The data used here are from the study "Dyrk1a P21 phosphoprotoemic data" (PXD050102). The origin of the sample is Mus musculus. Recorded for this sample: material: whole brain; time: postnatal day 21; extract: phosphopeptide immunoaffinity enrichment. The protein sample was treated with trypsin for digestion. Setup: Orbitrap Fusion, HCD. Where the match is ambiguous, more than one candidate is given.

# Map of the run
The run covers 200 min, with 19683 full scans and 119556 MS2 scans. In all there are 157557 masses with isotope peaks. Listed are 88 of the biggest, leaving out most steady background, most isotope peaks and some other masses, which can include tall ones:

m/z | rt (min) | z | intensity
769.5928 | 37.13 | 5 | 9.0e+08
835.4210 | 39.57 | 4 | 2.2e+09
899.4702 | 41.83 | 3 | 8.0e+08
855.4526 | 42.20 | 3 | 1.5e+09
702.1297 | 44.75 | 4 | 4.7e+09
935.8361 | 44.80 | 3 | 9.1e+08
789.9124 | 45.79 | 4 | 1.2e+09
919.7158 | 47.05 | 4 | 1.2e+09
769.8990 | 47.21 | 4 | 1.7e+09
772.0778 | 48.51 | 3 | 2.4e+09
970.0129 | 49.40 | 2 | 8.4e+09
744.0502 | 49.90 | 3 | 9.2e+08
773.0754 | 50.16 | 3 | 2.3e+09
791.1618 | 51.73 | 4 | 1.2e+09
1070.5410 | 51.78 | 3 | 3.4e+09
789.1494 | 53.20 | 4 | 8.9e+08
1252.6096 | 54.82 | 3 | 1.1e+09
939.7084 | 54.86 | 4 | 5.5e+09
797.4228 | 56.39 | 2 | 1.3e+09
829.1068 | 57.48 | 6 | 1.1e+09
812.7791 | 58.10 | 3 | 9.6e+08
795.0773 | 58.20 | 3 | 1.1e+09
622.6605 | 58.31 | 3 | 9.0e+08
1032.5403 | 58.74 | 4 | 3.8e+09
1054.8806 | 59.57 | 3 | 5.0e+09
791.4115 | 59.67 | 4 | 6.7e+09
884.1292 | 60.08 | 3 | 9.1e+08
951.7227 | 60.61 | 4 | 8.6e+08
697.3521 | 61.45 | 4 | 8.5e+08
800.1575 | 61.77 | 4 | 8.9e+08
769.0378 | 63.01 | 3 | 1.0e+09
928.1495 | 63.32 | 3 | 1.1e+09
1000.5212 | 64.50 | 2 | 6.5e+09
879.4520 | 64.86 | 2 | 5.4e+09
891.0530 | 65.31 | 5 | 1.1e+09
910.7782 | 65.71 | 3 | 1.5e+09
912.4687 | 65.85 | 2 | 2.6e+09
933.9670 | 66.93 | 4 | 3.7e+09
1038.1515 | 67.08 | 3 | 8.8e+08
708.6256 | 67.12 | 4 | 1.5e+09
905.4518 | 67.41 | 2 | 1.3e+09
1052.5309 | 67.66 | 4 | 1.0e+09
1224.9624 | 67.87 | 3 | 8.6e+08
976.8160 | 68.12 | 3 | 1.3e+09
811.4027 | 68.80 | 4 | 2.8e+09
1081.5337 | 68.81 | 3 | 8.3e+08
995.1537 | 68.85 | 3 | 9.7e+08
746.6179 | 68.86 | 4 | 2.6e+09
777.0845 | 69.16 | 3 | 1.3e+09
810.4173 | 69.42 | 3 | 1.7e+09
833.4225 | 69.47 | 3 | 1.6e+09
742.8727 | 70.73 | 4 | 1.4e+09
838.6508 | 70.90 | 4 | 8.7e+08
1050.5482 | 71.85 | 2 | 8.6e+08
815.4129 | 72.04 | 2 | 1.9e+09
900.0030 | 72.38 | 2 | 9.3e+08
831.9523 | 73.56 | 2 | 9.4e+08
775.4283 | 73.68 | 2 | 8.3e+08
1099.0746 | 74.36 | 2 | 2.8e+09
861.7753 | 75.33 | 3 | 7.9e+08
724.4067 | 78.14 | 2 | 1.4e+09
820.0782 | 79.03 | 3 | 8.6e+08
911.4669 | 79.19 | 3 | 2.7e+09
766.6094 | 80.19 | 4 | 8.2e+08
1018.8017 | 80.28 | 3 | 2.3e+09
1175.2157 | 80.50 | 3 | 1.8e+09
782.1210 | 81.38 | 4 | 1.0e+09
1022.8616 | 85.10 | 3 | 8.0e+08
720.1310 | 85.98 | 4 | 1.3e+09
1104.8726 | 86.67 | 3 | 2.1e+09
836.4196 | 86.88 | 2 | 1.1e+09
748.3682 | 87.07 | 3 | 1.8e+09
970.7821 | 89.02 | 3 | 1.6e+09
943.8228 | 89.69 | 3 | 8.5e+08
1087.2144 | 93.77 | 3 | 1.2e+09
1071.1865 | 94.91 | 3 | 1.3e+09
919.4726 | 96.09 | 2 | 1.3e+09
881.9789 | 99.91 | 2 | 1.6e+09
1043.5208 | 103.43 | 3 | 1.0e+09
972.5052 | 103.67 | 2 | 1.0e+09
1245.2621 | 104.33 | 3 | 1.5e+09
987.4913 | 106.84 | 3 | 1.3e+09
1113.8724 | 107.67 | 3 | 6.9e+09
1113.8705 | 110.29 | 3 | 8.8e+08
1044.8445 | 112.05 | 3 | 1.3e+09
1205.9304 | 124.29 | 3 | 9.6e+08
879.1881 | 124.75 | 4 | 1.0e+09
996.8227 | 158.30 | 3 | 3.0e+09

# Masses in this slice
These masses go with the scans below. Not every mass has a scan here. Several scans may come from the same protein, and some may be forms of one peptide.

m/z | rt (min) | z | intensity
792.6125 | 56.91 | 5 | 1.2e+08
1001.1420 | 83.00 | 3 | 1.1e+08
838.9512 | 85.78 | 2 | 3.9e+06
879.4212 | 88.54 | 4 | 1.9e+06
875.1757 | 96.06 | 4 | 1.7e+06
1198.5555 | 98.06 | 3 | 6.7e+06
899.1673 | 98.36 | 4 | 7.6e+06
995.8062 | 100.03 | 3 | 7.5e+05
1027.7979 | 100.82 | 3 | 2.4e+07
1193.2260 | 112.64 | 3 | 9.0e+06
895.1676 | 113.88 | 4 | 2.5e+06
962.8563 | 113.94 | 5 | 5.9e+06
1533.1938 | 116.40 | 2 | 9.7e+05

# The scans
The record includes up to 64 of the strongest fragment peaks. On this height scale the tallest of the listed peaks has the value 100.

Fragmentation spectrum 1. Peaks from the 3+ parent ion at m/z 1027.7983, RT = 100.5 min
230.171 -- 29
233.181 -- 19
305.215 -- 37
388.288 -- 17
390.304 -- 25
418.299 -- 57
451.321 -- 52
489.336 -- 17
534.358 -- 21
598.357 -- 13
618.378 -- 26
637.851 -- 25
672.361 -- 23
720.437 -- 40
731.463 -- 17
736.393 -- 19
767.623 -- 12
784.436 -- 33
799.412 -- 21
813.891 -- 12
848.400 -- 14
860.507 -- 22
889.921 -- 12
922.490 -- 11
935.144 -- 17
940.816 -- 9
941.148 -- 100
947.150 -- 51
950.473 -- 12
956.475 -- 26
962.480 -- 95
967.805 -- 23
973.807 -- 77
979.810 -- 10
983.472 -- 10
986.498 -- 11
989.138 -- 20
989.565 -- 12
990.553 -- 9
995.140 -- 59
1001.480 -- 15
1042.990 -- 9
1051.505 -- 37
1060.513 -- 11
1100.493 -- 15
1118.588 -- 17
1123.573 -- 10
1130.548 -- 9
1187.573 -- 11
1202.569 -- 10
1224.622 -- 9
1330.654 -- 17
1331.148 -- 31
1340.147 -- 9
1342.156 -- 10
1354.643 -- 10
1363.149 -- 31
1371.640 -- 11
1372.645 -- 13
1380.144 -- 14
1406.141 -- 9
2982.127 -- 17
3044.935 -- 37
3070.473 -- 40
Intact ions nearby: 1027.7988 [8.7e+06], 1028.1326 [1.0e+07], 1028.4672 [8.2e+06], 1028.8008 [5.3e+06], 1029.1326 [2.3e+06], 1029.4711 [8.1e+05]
Leading candidate: (+304.21)-IAELEEERS(+79.97)QGS(+79.97)TSNSDWM(+15.99)K(+304.21) [95%]
Source protein: Microtubule-associated protein 1B (Map1b, P14873)
What each peak is: {"tag ion": 305.215, "a_1": 390.304, "b_1": 418.299, "y_1": 451.321, "b_2": 489.336, "y_2-CH4SO": 534.358, "y_2": 598.357, "b_3": 618.378, "b_8++": 637.851, "b_9-H3PO4++": 672.361, "y_3-CH4SO": 720.437, "b_4": 731.463, "b_10-H3PO4++": 736.393, "y_3": 784.436, "b_11++": 813.891, "b_12-H3PO4++": 848.400, "b_5": 860.507, "y_5": 986.498, "prec-H3PO4+++": 995.140, "b_17-H3PO4++": 1100.493, "b_7": 1118.588, "y_7-CH4SO": 1123.573, "y_7": 1187.573, "y_8-CH4SO": 1224.622}

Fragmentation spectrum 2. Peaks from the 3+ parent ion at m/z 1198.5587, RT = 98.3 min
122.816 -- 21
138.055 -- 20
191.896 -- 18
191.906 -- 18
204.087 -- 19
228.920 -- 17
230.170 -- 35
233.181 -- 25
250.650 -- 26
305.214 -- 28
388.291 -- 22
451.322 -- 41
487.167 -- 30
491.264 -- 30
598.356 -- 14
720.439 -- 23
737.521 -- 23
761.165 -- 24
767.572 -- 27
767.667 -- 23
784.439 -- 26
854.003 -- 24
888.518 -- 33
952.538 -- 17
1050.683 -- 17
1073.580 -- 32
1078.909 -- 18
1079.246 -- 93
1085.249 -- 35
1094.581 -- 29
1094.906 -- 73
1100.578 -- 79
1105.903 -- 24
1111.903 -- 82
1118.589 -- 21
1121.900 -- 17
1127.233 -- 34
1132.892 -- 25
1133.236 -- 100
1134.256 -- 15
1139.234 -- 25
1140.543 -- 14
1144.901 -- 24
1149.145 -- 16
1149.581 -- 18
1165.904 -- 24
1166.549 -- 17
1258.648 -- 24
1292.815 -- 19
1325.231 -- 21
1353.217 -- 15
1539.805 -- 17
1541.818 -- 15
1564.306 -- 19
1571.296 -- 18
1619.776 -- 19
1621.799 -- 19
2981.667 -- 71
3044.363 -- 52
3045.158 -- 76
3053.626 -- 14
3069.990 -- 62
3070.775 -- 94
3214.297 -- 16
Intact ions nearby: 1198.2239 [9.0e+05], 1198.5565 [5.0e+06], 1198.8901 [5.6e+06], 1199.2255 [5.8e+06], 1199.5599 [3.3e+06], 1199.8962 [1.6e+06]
Leading candidate: (+304.21)-K(+304.21)IAELEEERS(+79.97)QGSTS(+79.97)NS(+79.97)DWM(+15.99)K(+304.21) [20%]; or (+304.21)-K(+304.21)IAELEEERS(+79.97)QGS(+79.97)TS(+79.97)NSDWM(+15.99)K(+304.21) [15%]; or (+304.21)-K(+304.21)IAELEEERS(+79.97)QGST(+79.97)S(+79.97)NSDWM(+15.99)K(+304.21) [15%]; or (+304.21)-K(+304.21)IAELEEERS(+79.97)QGST(+79.97)SNS(+79.97)DWM(+15.99)K(+304.21) [15%]
Localization is not certain.
Source protein: Microtubule-associated protein 1B (Map1b, P14873), if the peptide is right
What each peak is, assuming the first: {"tag ion": 305.214, "y_1": 451.322, "y_2": 598.356, "y_3-CH4SO": 720.439, "b_1": 737.521, "y_3": 784.439, "b_9++": 854.003, "b_10-H3PO4++": 888.518, "b_11-H3PO4++": 952.538, "b_4": 1050.683, "prec-H3PO4+++": 1165.904, "b_6": 1292.815}

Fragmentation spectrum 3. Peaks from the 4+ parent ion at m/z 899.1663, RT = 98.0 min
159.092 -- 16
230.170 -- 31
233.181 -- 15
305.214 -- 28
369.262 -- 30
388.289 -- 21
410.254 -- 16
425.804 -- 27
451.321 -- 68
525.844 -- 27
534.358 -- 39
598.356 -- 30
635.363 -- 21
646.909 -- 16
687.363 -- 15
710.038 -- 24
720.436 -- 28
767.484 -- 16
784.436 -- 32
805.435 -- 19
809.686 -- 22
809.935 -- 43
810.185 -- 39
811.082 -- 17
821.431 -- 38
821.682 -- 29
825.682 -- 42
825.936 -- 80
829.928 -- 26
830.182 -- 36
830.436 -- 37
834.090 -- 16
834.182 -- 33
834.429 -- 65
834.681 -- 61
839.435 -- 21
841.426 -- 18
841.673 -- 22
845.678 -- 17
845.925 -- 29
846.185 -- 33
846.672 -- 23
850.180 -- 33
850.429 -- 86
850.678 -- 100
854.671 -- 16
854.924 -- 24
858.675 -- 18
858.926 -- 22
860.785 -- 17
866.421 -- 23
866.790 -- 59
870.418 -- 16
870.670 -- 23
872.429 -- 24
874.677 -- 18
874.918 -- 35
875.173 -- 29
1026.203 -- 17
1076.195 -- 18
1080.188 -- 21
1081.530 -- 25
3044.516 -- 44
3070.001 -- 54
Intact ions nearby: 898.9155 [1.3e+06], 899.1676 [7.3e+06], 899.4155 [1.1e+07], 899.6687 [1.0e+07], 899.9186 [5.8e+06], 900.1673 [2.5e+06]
Leading candidate: (+304.21)-K(+304.21)IAELEEERS(+79.97)QGS(+79.97)TSNS(+79.97)DWM(+15.99)K(+304.21) [15%]; or (+304.21)-K(+304.21)IAELEEERSQGS(+79.97)TS(+79.97)NS(+79.97)DWM(+15.99)K(+304.21) [10%]; or (+304.21)-K(+304.21)IAELEEERS(+79.97)QGSTS(+79.97)NS(+79.97)DWM(+15.99)K(+304.21) [10%]; or (+304.21)-K(+304.21)IAELEEERSQGS(+79.97)T(+79.97)SNS(+79.97)DWM(+15.99)K(+304.21) [10%]
Localization is not certain.
Source protein: Microtubule-associated protein 1B (Map1b, P14873), if the peptide is right
What each peak is, assuming the first: {"imm. W": 159.092, "tag ion": 305.214, "b_1++": 369.262, "b_2++": 425.804, "y_1": 451.321, "b_4++": 525.844, "y_2-CH4SO": 534.358, "y_2": 598.356, "b_6++": 646.909, "y_3-CH4SO": 720.436, "y_3": 784.436, "prec-H3PO4++++": 874.677}

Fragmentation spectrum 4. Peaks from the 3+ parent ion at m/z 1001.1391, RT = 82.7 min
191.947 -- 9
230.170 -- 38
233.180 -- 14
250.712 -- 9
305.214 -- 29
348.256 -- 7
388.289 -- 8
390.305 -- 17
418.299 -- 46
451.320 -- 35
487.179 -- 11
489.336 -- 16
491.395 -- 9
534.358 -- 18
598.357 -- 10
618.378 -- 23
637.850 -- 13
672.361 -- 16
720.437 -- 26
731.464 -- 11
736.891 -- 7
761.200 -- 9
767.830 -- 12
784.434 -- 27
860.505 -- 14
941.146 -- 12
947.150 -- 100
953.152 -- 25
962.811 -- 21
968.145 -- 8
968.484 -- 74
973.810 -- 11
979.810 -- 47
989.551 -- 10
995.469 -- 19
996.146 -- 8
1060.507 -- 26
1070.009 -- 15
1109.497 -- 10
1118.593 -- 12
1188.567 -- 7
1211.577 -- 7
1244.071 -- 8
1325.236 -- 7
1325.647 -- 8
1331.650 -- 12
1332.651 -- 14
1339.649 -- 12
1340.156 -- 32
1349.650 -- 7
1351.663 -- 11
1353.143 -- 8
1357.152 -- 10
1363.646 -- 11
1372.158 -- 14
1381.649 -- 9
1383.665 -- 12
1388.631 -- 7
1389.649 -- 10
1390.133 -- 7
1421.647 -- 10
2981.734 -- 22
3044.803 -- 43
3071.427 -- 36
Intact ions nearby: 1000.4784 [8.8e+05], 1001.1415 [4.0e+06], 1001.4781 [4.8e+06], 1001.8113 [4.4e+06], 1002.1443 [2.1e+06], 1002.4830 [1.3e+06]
Compared with scan 1, the neutral mass is about 79.98 Da lighter. The peaks in common include scan 1's b_3, b_4, b_5, b_7, b_8++, y_1, y_2 and y_3.
Leading candidate: (+304.21)-IAELEEERS(+79.97)QGSTSNSDWM(+15.99)K(+304.21) [70%]; or (+304.21)-IAELEEERSQGSTSNS(+79.97)DWM(+15.99)K(+304.21) [15%]; or (+304.21)-IAELEEERSQGSTS(+79.97)NSDWM(+15.99)K(+304.21) [5%]; or (+304.21)-IAELEEERSQGS(+79.97)TSNSDWM(+15.99)K(+304.21) [5%]
Localization is not certain.
Source protein: Microtubule-associated protein 1B (Map1b, P14873)
What each peak is, assuming the first: {"tag ion": 305.214, "a_1": 390.305, "b_1": 418.299, "y_1": 451.320, "b_2": 489.336, "y_2-CH4SO": 534.358, "y_2": 598.357, "b_3": 618.378, "b_8++": 637.850, "b_9-H3PO4++": 672.361, "y_3-CH4SO": 720.437, "b_4": 731.464, "y_3": 784.434, "b_5": 860.505, "prec-H3PO4+++": 968.484, "prec-CH4SO+++": 979.810, "b_6": 989.551, "prec-NH3+++": 995.469, "b_17-H3PO4++": 1060.507, "b_17++": 1109.497, "b_7": 1118.593}

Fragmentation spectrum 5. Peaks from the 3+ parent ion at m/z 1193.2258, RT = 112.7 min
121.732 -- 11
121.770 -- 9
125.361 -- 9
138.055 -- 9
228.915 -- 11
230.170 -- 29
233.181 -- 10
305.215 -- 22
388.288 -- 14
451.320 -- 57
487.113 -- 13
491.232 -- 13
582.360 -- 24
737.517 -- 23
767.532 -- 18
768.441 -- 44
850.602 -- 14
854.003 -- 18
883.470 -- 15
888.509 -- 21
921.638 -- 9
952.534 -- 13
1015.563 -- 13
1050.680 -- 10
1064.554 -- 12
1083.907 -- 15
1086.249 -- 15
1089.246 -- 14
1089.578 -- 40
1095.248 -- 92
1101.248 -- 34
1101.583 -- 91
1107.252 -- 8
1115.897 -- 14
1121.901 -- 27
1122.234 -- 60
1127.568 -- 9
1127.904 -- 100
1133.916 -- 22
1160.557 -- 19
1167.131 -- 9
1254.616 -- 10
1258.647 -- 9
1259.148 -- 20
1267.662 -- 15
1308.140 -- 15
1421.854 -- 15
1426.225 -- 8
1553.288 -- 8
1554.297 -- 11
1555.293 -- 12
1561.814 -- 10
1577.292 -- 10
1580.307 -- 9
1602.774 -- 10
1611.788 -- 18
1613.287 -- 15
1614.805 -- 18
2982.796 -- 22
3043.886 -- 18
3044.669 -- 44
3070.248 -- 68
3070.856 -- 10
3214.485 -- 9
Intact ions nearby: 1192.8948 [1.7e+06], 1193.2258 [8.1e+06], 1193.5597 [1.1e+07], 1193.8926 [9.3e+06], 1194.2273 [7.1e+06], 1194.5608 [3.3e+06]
Leading candidate: (+304.21)-K(+304.21)IAELEEERS(+79.97)QGS(+79.97)TSNS(+79.97)DWMK(+304.21) [55%]; or (+304.21)-K(+304.21)IAELEEERS(+79.97)QGS(+79.97)TS(+79.97)NSDWMK(+304.21) [30%]; or (+304.21)-K(+304.21)IAELEEERS(+79.97)QGS(+79.97)T(+79.97)SNSDWMK(+304.21) [15%]
Localization is not certain.
Source protein: Microtubule-associated protein 1B (Map1b, P14873)
What each peak is, assuming the first: {"tag ion": 305.215, "y_1": 451.320, "y_2": 582.360, "b_1": 737.517, "y_3": 768.441, "b_2": 850.602, "b_9++": 854.003, "y_4": 883.470, "b_10-H3PO4++": 888.509, "b_3": 921.638, "b_11-H3PO4++": 952.534, "b_4": 1050.680, "b_13-H3PO4++": 1064.554, "prec-H3PO4+++": 1160.557, "y_8-H3PO4": 1254.616, "b_7": 1421.854}

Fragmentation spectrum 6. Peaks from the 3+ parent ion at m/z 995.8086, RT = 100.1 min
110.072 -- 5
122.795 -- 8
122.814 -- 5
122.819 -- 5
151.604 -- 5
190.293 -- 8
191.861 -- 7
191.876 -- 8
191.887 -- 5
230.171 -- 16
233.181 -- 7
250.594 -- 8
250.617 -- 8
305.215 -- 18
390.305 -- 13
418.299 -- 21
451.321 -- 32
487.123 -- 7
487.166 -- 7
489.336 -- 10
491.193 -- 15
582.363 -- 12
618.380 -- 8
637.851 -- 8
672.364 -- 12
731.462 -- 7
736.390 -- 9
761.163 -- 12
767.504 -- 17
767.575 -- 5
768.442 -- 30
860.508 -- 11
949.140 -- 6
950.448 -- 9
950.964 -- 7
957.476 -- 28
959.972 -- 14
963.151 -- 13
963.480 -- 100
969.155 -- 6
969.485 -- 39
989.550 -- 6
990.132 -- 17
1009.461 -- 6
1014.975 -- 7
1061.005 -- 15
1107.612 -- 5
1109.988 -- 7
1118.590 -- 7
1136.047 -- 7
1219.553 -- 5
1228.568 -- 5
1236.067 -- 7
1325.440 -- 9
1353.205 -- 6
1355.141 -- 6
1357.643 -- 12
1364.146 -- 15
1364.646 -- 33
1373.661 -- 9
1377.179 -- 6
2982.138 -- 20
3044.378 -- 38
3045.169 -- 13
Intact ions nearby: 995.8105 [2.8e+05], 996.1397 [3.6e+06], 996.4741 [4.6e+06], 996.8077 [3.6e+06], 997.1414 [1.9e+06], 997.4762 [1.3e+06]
Relative to scan 1, the neutral mass is about 95.97 Da lighter. Recurring here: scan 1's b_1, b_2, b_3, b_4, b_5, b_7, b_8++ and y_1.
Leading candidate: (+304.21)-IAELEEERS(+79.97)QGSTSNSDWMK(+304.21) [95%]
Source protein: Microtubule-associated protein 1B (Map1b, P14873)
What each peak is: {"tag ion": 305.215, "a_1": 390.305, "b_1": 418.299, "y_1": 451.321, "b_2": 489.336, "y_2": 582.363, "b_3": 618.380, "b_8++": 637.851, "b_9-H3PO4++": 672.364, "b_4": 731.462, "b_10-H3PO4++": 736.390, "y_3": 768.442, "b_5": 860.508, "prec-H3PO4+++": 963.151, "b_6": 989.550, "prec-NH3+++": 990.132, "b_7": 1118.590}

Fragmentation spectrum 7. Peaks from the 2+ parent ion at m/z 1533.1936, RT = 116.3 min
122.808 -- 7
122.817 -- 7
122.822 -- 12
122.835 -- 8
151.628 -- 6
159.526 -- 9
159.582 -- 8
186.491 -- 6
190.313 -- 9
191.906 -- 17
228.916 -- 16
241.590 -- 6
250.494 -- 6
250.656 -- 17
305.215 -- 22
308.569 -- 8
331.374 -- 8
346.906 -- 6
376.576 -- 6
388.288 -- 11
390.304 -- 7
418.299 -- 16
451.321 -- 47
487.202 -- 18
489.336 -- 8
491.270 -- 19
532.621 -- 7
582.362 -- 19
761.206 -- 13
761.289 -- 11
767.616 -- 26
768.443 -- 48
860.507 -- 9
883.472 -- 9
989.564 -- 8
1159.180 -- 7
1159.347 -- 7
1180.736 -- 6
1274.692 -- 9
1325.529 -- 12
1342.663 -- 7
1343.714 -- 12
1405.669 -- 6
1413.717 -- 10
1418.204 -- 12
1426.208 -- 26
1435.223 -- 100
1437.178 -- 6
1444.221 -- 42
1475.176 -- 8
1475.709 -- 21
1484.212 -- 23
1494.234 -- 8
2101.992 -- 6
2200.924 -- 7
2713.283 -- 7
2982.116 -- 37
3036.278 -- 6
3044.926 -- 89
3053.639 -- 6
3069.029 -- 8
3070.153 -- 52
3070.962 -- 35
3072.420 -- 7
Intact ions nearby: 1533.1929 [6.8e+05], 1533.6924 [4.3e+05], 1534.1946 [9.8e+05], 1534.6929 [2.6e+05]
Leading candidate: (+304.21)-IAELEEERS(+79.97)QGSTSNS(+79.97)DWMK(+304.21) [20%]; or (+304.21)-IAELEEERS(+79.97)QGSTS(+79.97)NSDWMK(+304.21) [15%]; or (+304.21)-IAELEEERS(+79.97)QGS(+79.97)TSNSDWMK(+304.21) [15%]; or (+304.21)-IAELEEERSQGS(+79.97)TSNS(+79.97)DWMK(+304.21) [10%]
Localization is not certain.
Source protein: Microtubule-associated protein 1B (Map1b, P14873), if the peptide is right
What each peak is, assuming the first: {"tag ion": 305.215, "a_1": 390.304, "b_1": 418.299, "y_1": 451.321, "b_2": 489.336, "y_2": 582.362, "y_3": 768.443, "b_5": 860.507, "y_4": 883.472, "b_8": 1274.692, "b_9-H3PO4": 1343.714, "prec-H3PO4++": 1484.212}

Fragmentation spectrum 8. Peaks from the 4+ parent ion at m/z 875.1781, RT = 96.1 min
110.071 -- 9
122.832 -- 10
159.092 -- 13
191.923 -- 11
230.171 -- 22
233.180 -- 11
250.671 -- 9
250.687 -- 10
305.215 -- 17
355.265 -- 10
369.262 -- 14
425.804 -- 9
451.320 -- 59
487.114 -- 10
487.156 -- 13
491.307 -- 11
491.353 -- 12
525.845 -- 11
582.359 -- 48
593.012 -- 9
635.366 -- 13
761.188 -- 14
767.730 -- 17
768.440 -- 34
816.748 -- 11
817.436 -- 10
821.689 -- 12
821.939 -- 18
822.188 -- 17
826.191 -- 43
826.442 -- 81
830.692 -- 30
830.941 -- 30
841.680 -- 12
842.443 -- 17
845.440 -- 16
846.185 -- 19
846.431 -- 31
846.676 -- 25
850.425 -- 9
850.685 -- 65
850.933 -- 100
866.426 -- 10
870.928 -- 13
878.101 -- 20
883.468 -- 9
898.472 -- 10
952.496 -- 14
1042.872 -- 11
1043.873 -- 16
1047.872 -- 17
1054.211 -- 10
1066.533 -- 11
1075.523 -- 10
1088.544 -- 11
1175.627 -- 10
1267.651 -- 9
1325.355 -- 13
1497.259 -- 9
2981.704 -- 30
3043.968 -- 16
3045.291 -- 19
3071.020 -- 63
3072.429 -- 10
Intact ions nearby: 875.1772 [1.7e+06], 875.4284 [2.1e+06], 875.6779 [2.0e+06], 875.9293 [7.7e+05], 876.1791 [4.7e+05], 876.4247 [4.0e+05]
Leading candidate: (+304.21)-K(+304.21)IAELEEERSQGS(+79.97)TSNS(+79.97)DWMK(+304.21) [30%]; or (+304.21)-K(+304.21)IAELEEERS(+79.97)QGSTSNS(+79.97)DWMK(+304.21) [25%]; or (+304.21)-K(+304.21)IAELEEERSQGSTS(+79.97)NS(+79.97)DWMK(+304.21) [20%]; or (+304.21)-K(+304.21)IAELEEERSQGST(+79.97)SNS(+79.97)DWMK(+304.21) [10%]
Localization is not certain.
Source protein: Microtubule-associated protein 1B (Map1b, P14873)
What each peak is, assuming the first: {"imm. W": 159.092, "tag ion": 305.215, "b_1++": 369.262, "b_2++": 425.804, "y_1": 451.320, "b_4++": 525.845, "y_2": 582.359, "y_3": 768.440, "b_16+++": 816.748, "prec-H3PO4++++": 850.685, "prec-H3PO4++++ 13C": 850.933, "prec-NH3++++": 870.928, "y_4": 883.468, "y_5-H3PO4": 952.496, "y_6-H3PO4": 1066.533, "b_16-H3PO4++": 1175.627}

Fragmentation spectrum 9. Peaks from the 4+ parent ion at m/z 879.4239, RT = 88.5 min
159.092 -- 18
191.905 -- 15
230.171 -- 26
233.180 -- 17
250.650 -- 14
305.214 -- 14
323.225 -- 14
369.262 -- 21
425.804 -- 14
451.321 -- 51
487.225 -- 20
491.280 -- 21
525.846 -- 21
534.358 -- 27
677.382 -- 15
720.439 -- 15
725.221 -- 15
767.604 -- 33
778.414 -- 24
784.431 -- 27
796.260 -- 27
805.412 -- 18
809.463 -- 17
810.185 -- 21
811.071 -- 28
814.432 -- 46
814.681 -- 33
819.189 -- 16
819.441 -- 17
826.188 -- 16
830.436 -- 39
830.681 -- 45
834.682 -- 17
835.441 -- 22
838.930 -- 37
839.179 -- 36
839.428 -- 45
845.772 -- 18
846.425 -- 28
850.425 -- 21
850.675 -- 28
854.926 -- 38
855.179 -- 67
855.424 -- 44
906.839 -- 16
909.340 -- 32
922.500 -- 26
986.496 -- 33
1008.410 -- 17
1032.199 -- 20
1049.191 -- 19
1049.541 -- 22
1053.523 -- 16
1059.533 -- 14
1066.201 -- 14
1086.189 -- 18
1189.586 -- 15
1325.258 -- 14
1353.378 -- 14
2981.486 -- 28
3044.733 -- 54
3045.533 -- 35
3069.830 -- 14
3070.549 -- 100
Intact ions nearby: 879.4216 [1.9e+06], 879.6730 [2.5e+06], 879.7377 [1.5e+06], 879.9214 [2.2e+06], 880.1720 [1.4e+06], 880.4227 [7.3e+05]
Leading candidate: (+304.21)-K(+304.21)IAELEEERS(+79.97)QGS(+79.97)TSNSDWM(+15.99)K(+304.21) isolated at M+1 [15%]; or (+304.21)-K(+304.21)IAELEEERSQGS(+79.97)TS(+79.97)NSDWM(+15.99)K(+304.21) isolated at M+1 [10%]; or (+304.21)-K(+304.21)IAELEEERS(+79.97)QGSTS(+79.97)NSDWM(+15.99)K(+304.21) isolated at M+1 [10%]; or (+304.21)-K(+304.21)IAELEEERSQGS(+79.97)T(+79.97)SNSDWM(+15.99)K(+304.21) isolated at M+1 [10%]
Localization is not certain.
Source protein: Microtubule-associated protein 1B (Map1b, P14873), if the peptide is right
What each peak is, assuming the first: {"imm. W": 159.092, "tag ion": 305.214, "b_1++": 369.262, "b_2++": 425.804, "y_1": 451.321, "b_4++": 525.846, "y_2-CH4SO": 534.358, "y_3-CH4SO": 720.439, "y_3": 784.431, "y_5-CH4SO": 922.500, "y_5": 986.496}

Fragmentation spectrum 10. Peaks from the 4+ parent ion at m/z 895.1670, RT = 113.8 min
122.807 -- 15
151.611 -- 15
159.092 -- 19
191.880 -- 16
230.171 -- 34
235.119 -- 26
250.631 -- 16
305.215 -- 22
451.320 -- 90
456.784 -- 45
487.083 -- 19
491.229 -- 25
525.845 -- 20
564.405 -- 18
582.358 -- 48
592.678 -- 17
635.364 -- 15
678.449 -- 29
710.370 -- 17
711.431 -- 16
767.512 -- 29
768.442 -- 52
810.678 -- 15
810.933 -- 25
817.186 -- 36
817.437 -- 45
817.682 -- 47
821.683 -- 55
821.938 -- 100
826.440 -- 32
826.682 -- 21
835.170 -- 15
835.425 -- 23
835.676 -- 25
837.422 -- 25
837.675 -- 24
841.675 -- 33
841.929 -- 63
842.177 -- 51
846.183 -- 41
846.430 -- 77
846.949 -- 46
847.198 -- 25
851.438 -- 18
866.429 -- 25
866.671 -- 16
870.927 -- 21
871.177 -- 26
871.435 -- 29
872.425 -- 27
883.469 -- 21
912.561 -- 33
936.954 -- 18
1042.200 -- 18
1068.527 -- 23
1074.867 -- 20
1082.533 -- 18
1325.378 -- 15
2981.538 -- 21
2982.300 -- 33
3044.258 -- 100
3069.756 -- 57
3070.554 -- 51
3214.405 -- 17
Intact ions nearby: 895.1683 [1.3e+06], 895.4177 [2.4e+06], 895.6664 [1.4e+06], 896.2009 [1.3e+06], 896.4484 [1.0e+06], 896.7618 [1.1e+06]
Leading candidate: (+304.21)-K(+304.21)IAELEEERS(+79.97)QGS(+79.97)TSNS(+79.97)DWMK(+304.21) [15%]; or (+304.21)-K(+304.21)IAELEEERSQGS(+79.97)TS(+79.97)NS(+79.97)DWMK(+304.21) [10%]; or (+304.21)-K(+304.21)IAELEEERS(+79.97)QGS(+79.97)TS(+79.97)NSDWMK(+304.21) [10%]; or (+304.21)-K(+304.21)IAELEEERS(+79.97)QGSTS(+79.97)NS(+79.97)DWMK(+304.21) [10%]
Localization is not certain.
Source protein: Microtubule-associated protein 1B (Map1b, P14873), if the peptide is right
What each peak is, assuming the first: {"imm. W": 159.092, "tag ion": 305.215, "y_1": 451.320, "b_4++": 525.845, "y_2": 582.358, "b_7++": 711.431, "y_3": 768.442, "y_4": 883.469}

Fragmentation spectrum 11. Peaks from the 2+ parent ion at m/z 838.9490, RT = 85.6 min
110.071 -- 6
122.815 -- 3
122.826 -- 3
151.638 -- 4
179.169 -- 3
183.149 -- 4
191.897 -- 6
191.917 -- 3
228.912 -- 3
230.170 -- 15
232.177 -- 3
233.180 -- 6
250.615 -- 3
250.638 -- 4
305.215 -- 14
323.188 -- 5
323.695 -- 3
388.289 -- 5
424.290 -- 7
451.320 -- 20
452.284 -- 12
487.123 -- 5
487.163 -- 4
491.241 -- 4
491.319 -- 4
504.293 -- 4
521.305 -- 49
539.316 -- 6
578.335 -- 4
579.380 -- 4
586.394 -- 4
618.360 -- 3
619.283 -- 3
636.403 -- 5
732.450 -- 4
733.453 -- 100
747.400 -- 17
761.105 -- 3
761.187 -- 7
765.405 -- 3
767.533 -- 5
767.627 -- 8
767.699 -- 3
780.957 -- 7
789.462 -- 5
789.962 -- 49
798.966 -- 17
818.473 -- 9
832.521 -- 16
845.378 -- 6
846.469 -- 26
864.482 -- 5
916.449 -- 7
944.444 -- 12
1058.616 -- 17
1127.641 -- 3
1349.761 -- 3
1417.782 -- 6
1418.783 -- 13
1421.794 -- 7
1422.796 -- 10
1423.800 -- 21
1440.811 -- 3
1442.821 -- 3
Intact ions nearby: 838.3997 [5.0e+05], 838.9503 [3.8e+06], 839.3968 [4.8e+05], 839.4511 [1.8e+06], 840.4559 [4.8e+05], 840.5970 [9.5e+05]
Leading candidate: (+304.21)-FS(+79.97)PEVPGQK(+304.21) [99%]
Source protein: Microtubule-associated protein 1B (Map1b, P14873)
What each peak is: {"tag ion": 305.215, "a_1": 424.290, "y_1": 451.320, "b_1": 452.284, "b_2-H3PO4": 521.305, "y_2": 579.380, "b_3-H3PO4": 618.360, "b_2": 619.283, "y_3": 636.403, "y_4": 733.453, "b_4-H3PO4": 747.400, "prec-H3PO4++": 789.962, "y_5": 832.521, "b_4": 845.378, "b_5-H3PO4": 846.469, "a_5": 916.449, "b_5": 944.444, "y_7": 1058.616, "y_8-H3PO4": 1127.641}

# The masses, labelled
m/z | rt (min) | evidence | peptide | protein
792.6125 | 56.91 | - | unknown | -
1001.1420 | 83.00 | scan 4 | (+304.21)-IAELEEERS(+79.97)QGSTSNSDWM(+15.99)K(+304.21) (site uncertain) | Map1b
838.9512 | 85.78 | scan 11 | (+304.21)-FS(+79.97)PEVPGQK(+304.21) | Map1b
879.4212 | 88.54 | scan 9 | (+304.21)-K(+304.21)IAELEEERS(+79.97)QGS(+79.97)TSNSDWM(+15.99)K(+304.21) isolated at M+1 (only a guess) | Map1b, if the peptide is right
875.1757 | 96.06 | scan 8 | (+304.21)-K(+304.21)IAELEEERSQGS(+79.97)TSNS(+79.97)DWMK(+304.21) (site uncertain) | Map1b
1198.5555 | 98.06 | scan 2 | (+304.21)-K(+304.21)IAELEEERS(+79.97)QGSTS(+79.97)NS(+79.97)DWM(+15.99)K(+304.21) (only a guess) | Map1b, if the peptide is right
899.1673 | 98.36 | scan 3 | (+304.21)-K(+304.21)IAELEEERS(+79.97)QGS(+79.97)TSNS(+79.97)DWM(+15.99)K(+304.21) (only a guess) | Map1b, if the peptide is right
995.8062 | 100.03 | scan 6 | (+304.21)-IAELEEERS(+79.97)QGSTSNSDWMK(+304.21) | Map1b
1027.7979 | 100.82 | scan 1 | (+304.21)-IAELEEERS(+79.97)QGS(+79.97)TSNSDWM(+15.99)K(+304.21) | Map1b
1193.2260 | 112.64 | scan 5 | (+304.21)-K(+304.21)IAELEEERS(+79.97)QGS(+79.97)TSNS(+79.97)DWMK(+304.21) (site uncertain) | Map1b
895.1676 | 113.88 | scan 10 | (+304.21)-K(+304.21)IAELEEERS(+79.97)QGS(+79.97)TSNS(+79.97)DWMK(+304.21) (only a guess) | Map1b, if the peptide is right
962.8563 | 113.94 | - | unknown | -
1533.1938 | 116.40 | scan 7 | (+304.21)-IAELEEERS(+79.97)QGSTSNS(+79.97)DWMK(+304.21) (only a guess) | Map1b, if the peptide is right

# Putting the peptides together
- Scans 1, 4, 5, 6, 8 and 11: 3 peptides of Microtubule-associated protein 1B (Map1b, P14873). These scans cover residues 90-98 and 327-347 of its 2464 residues. Scans 2, 3, 7, 9 and 10 may belong here too.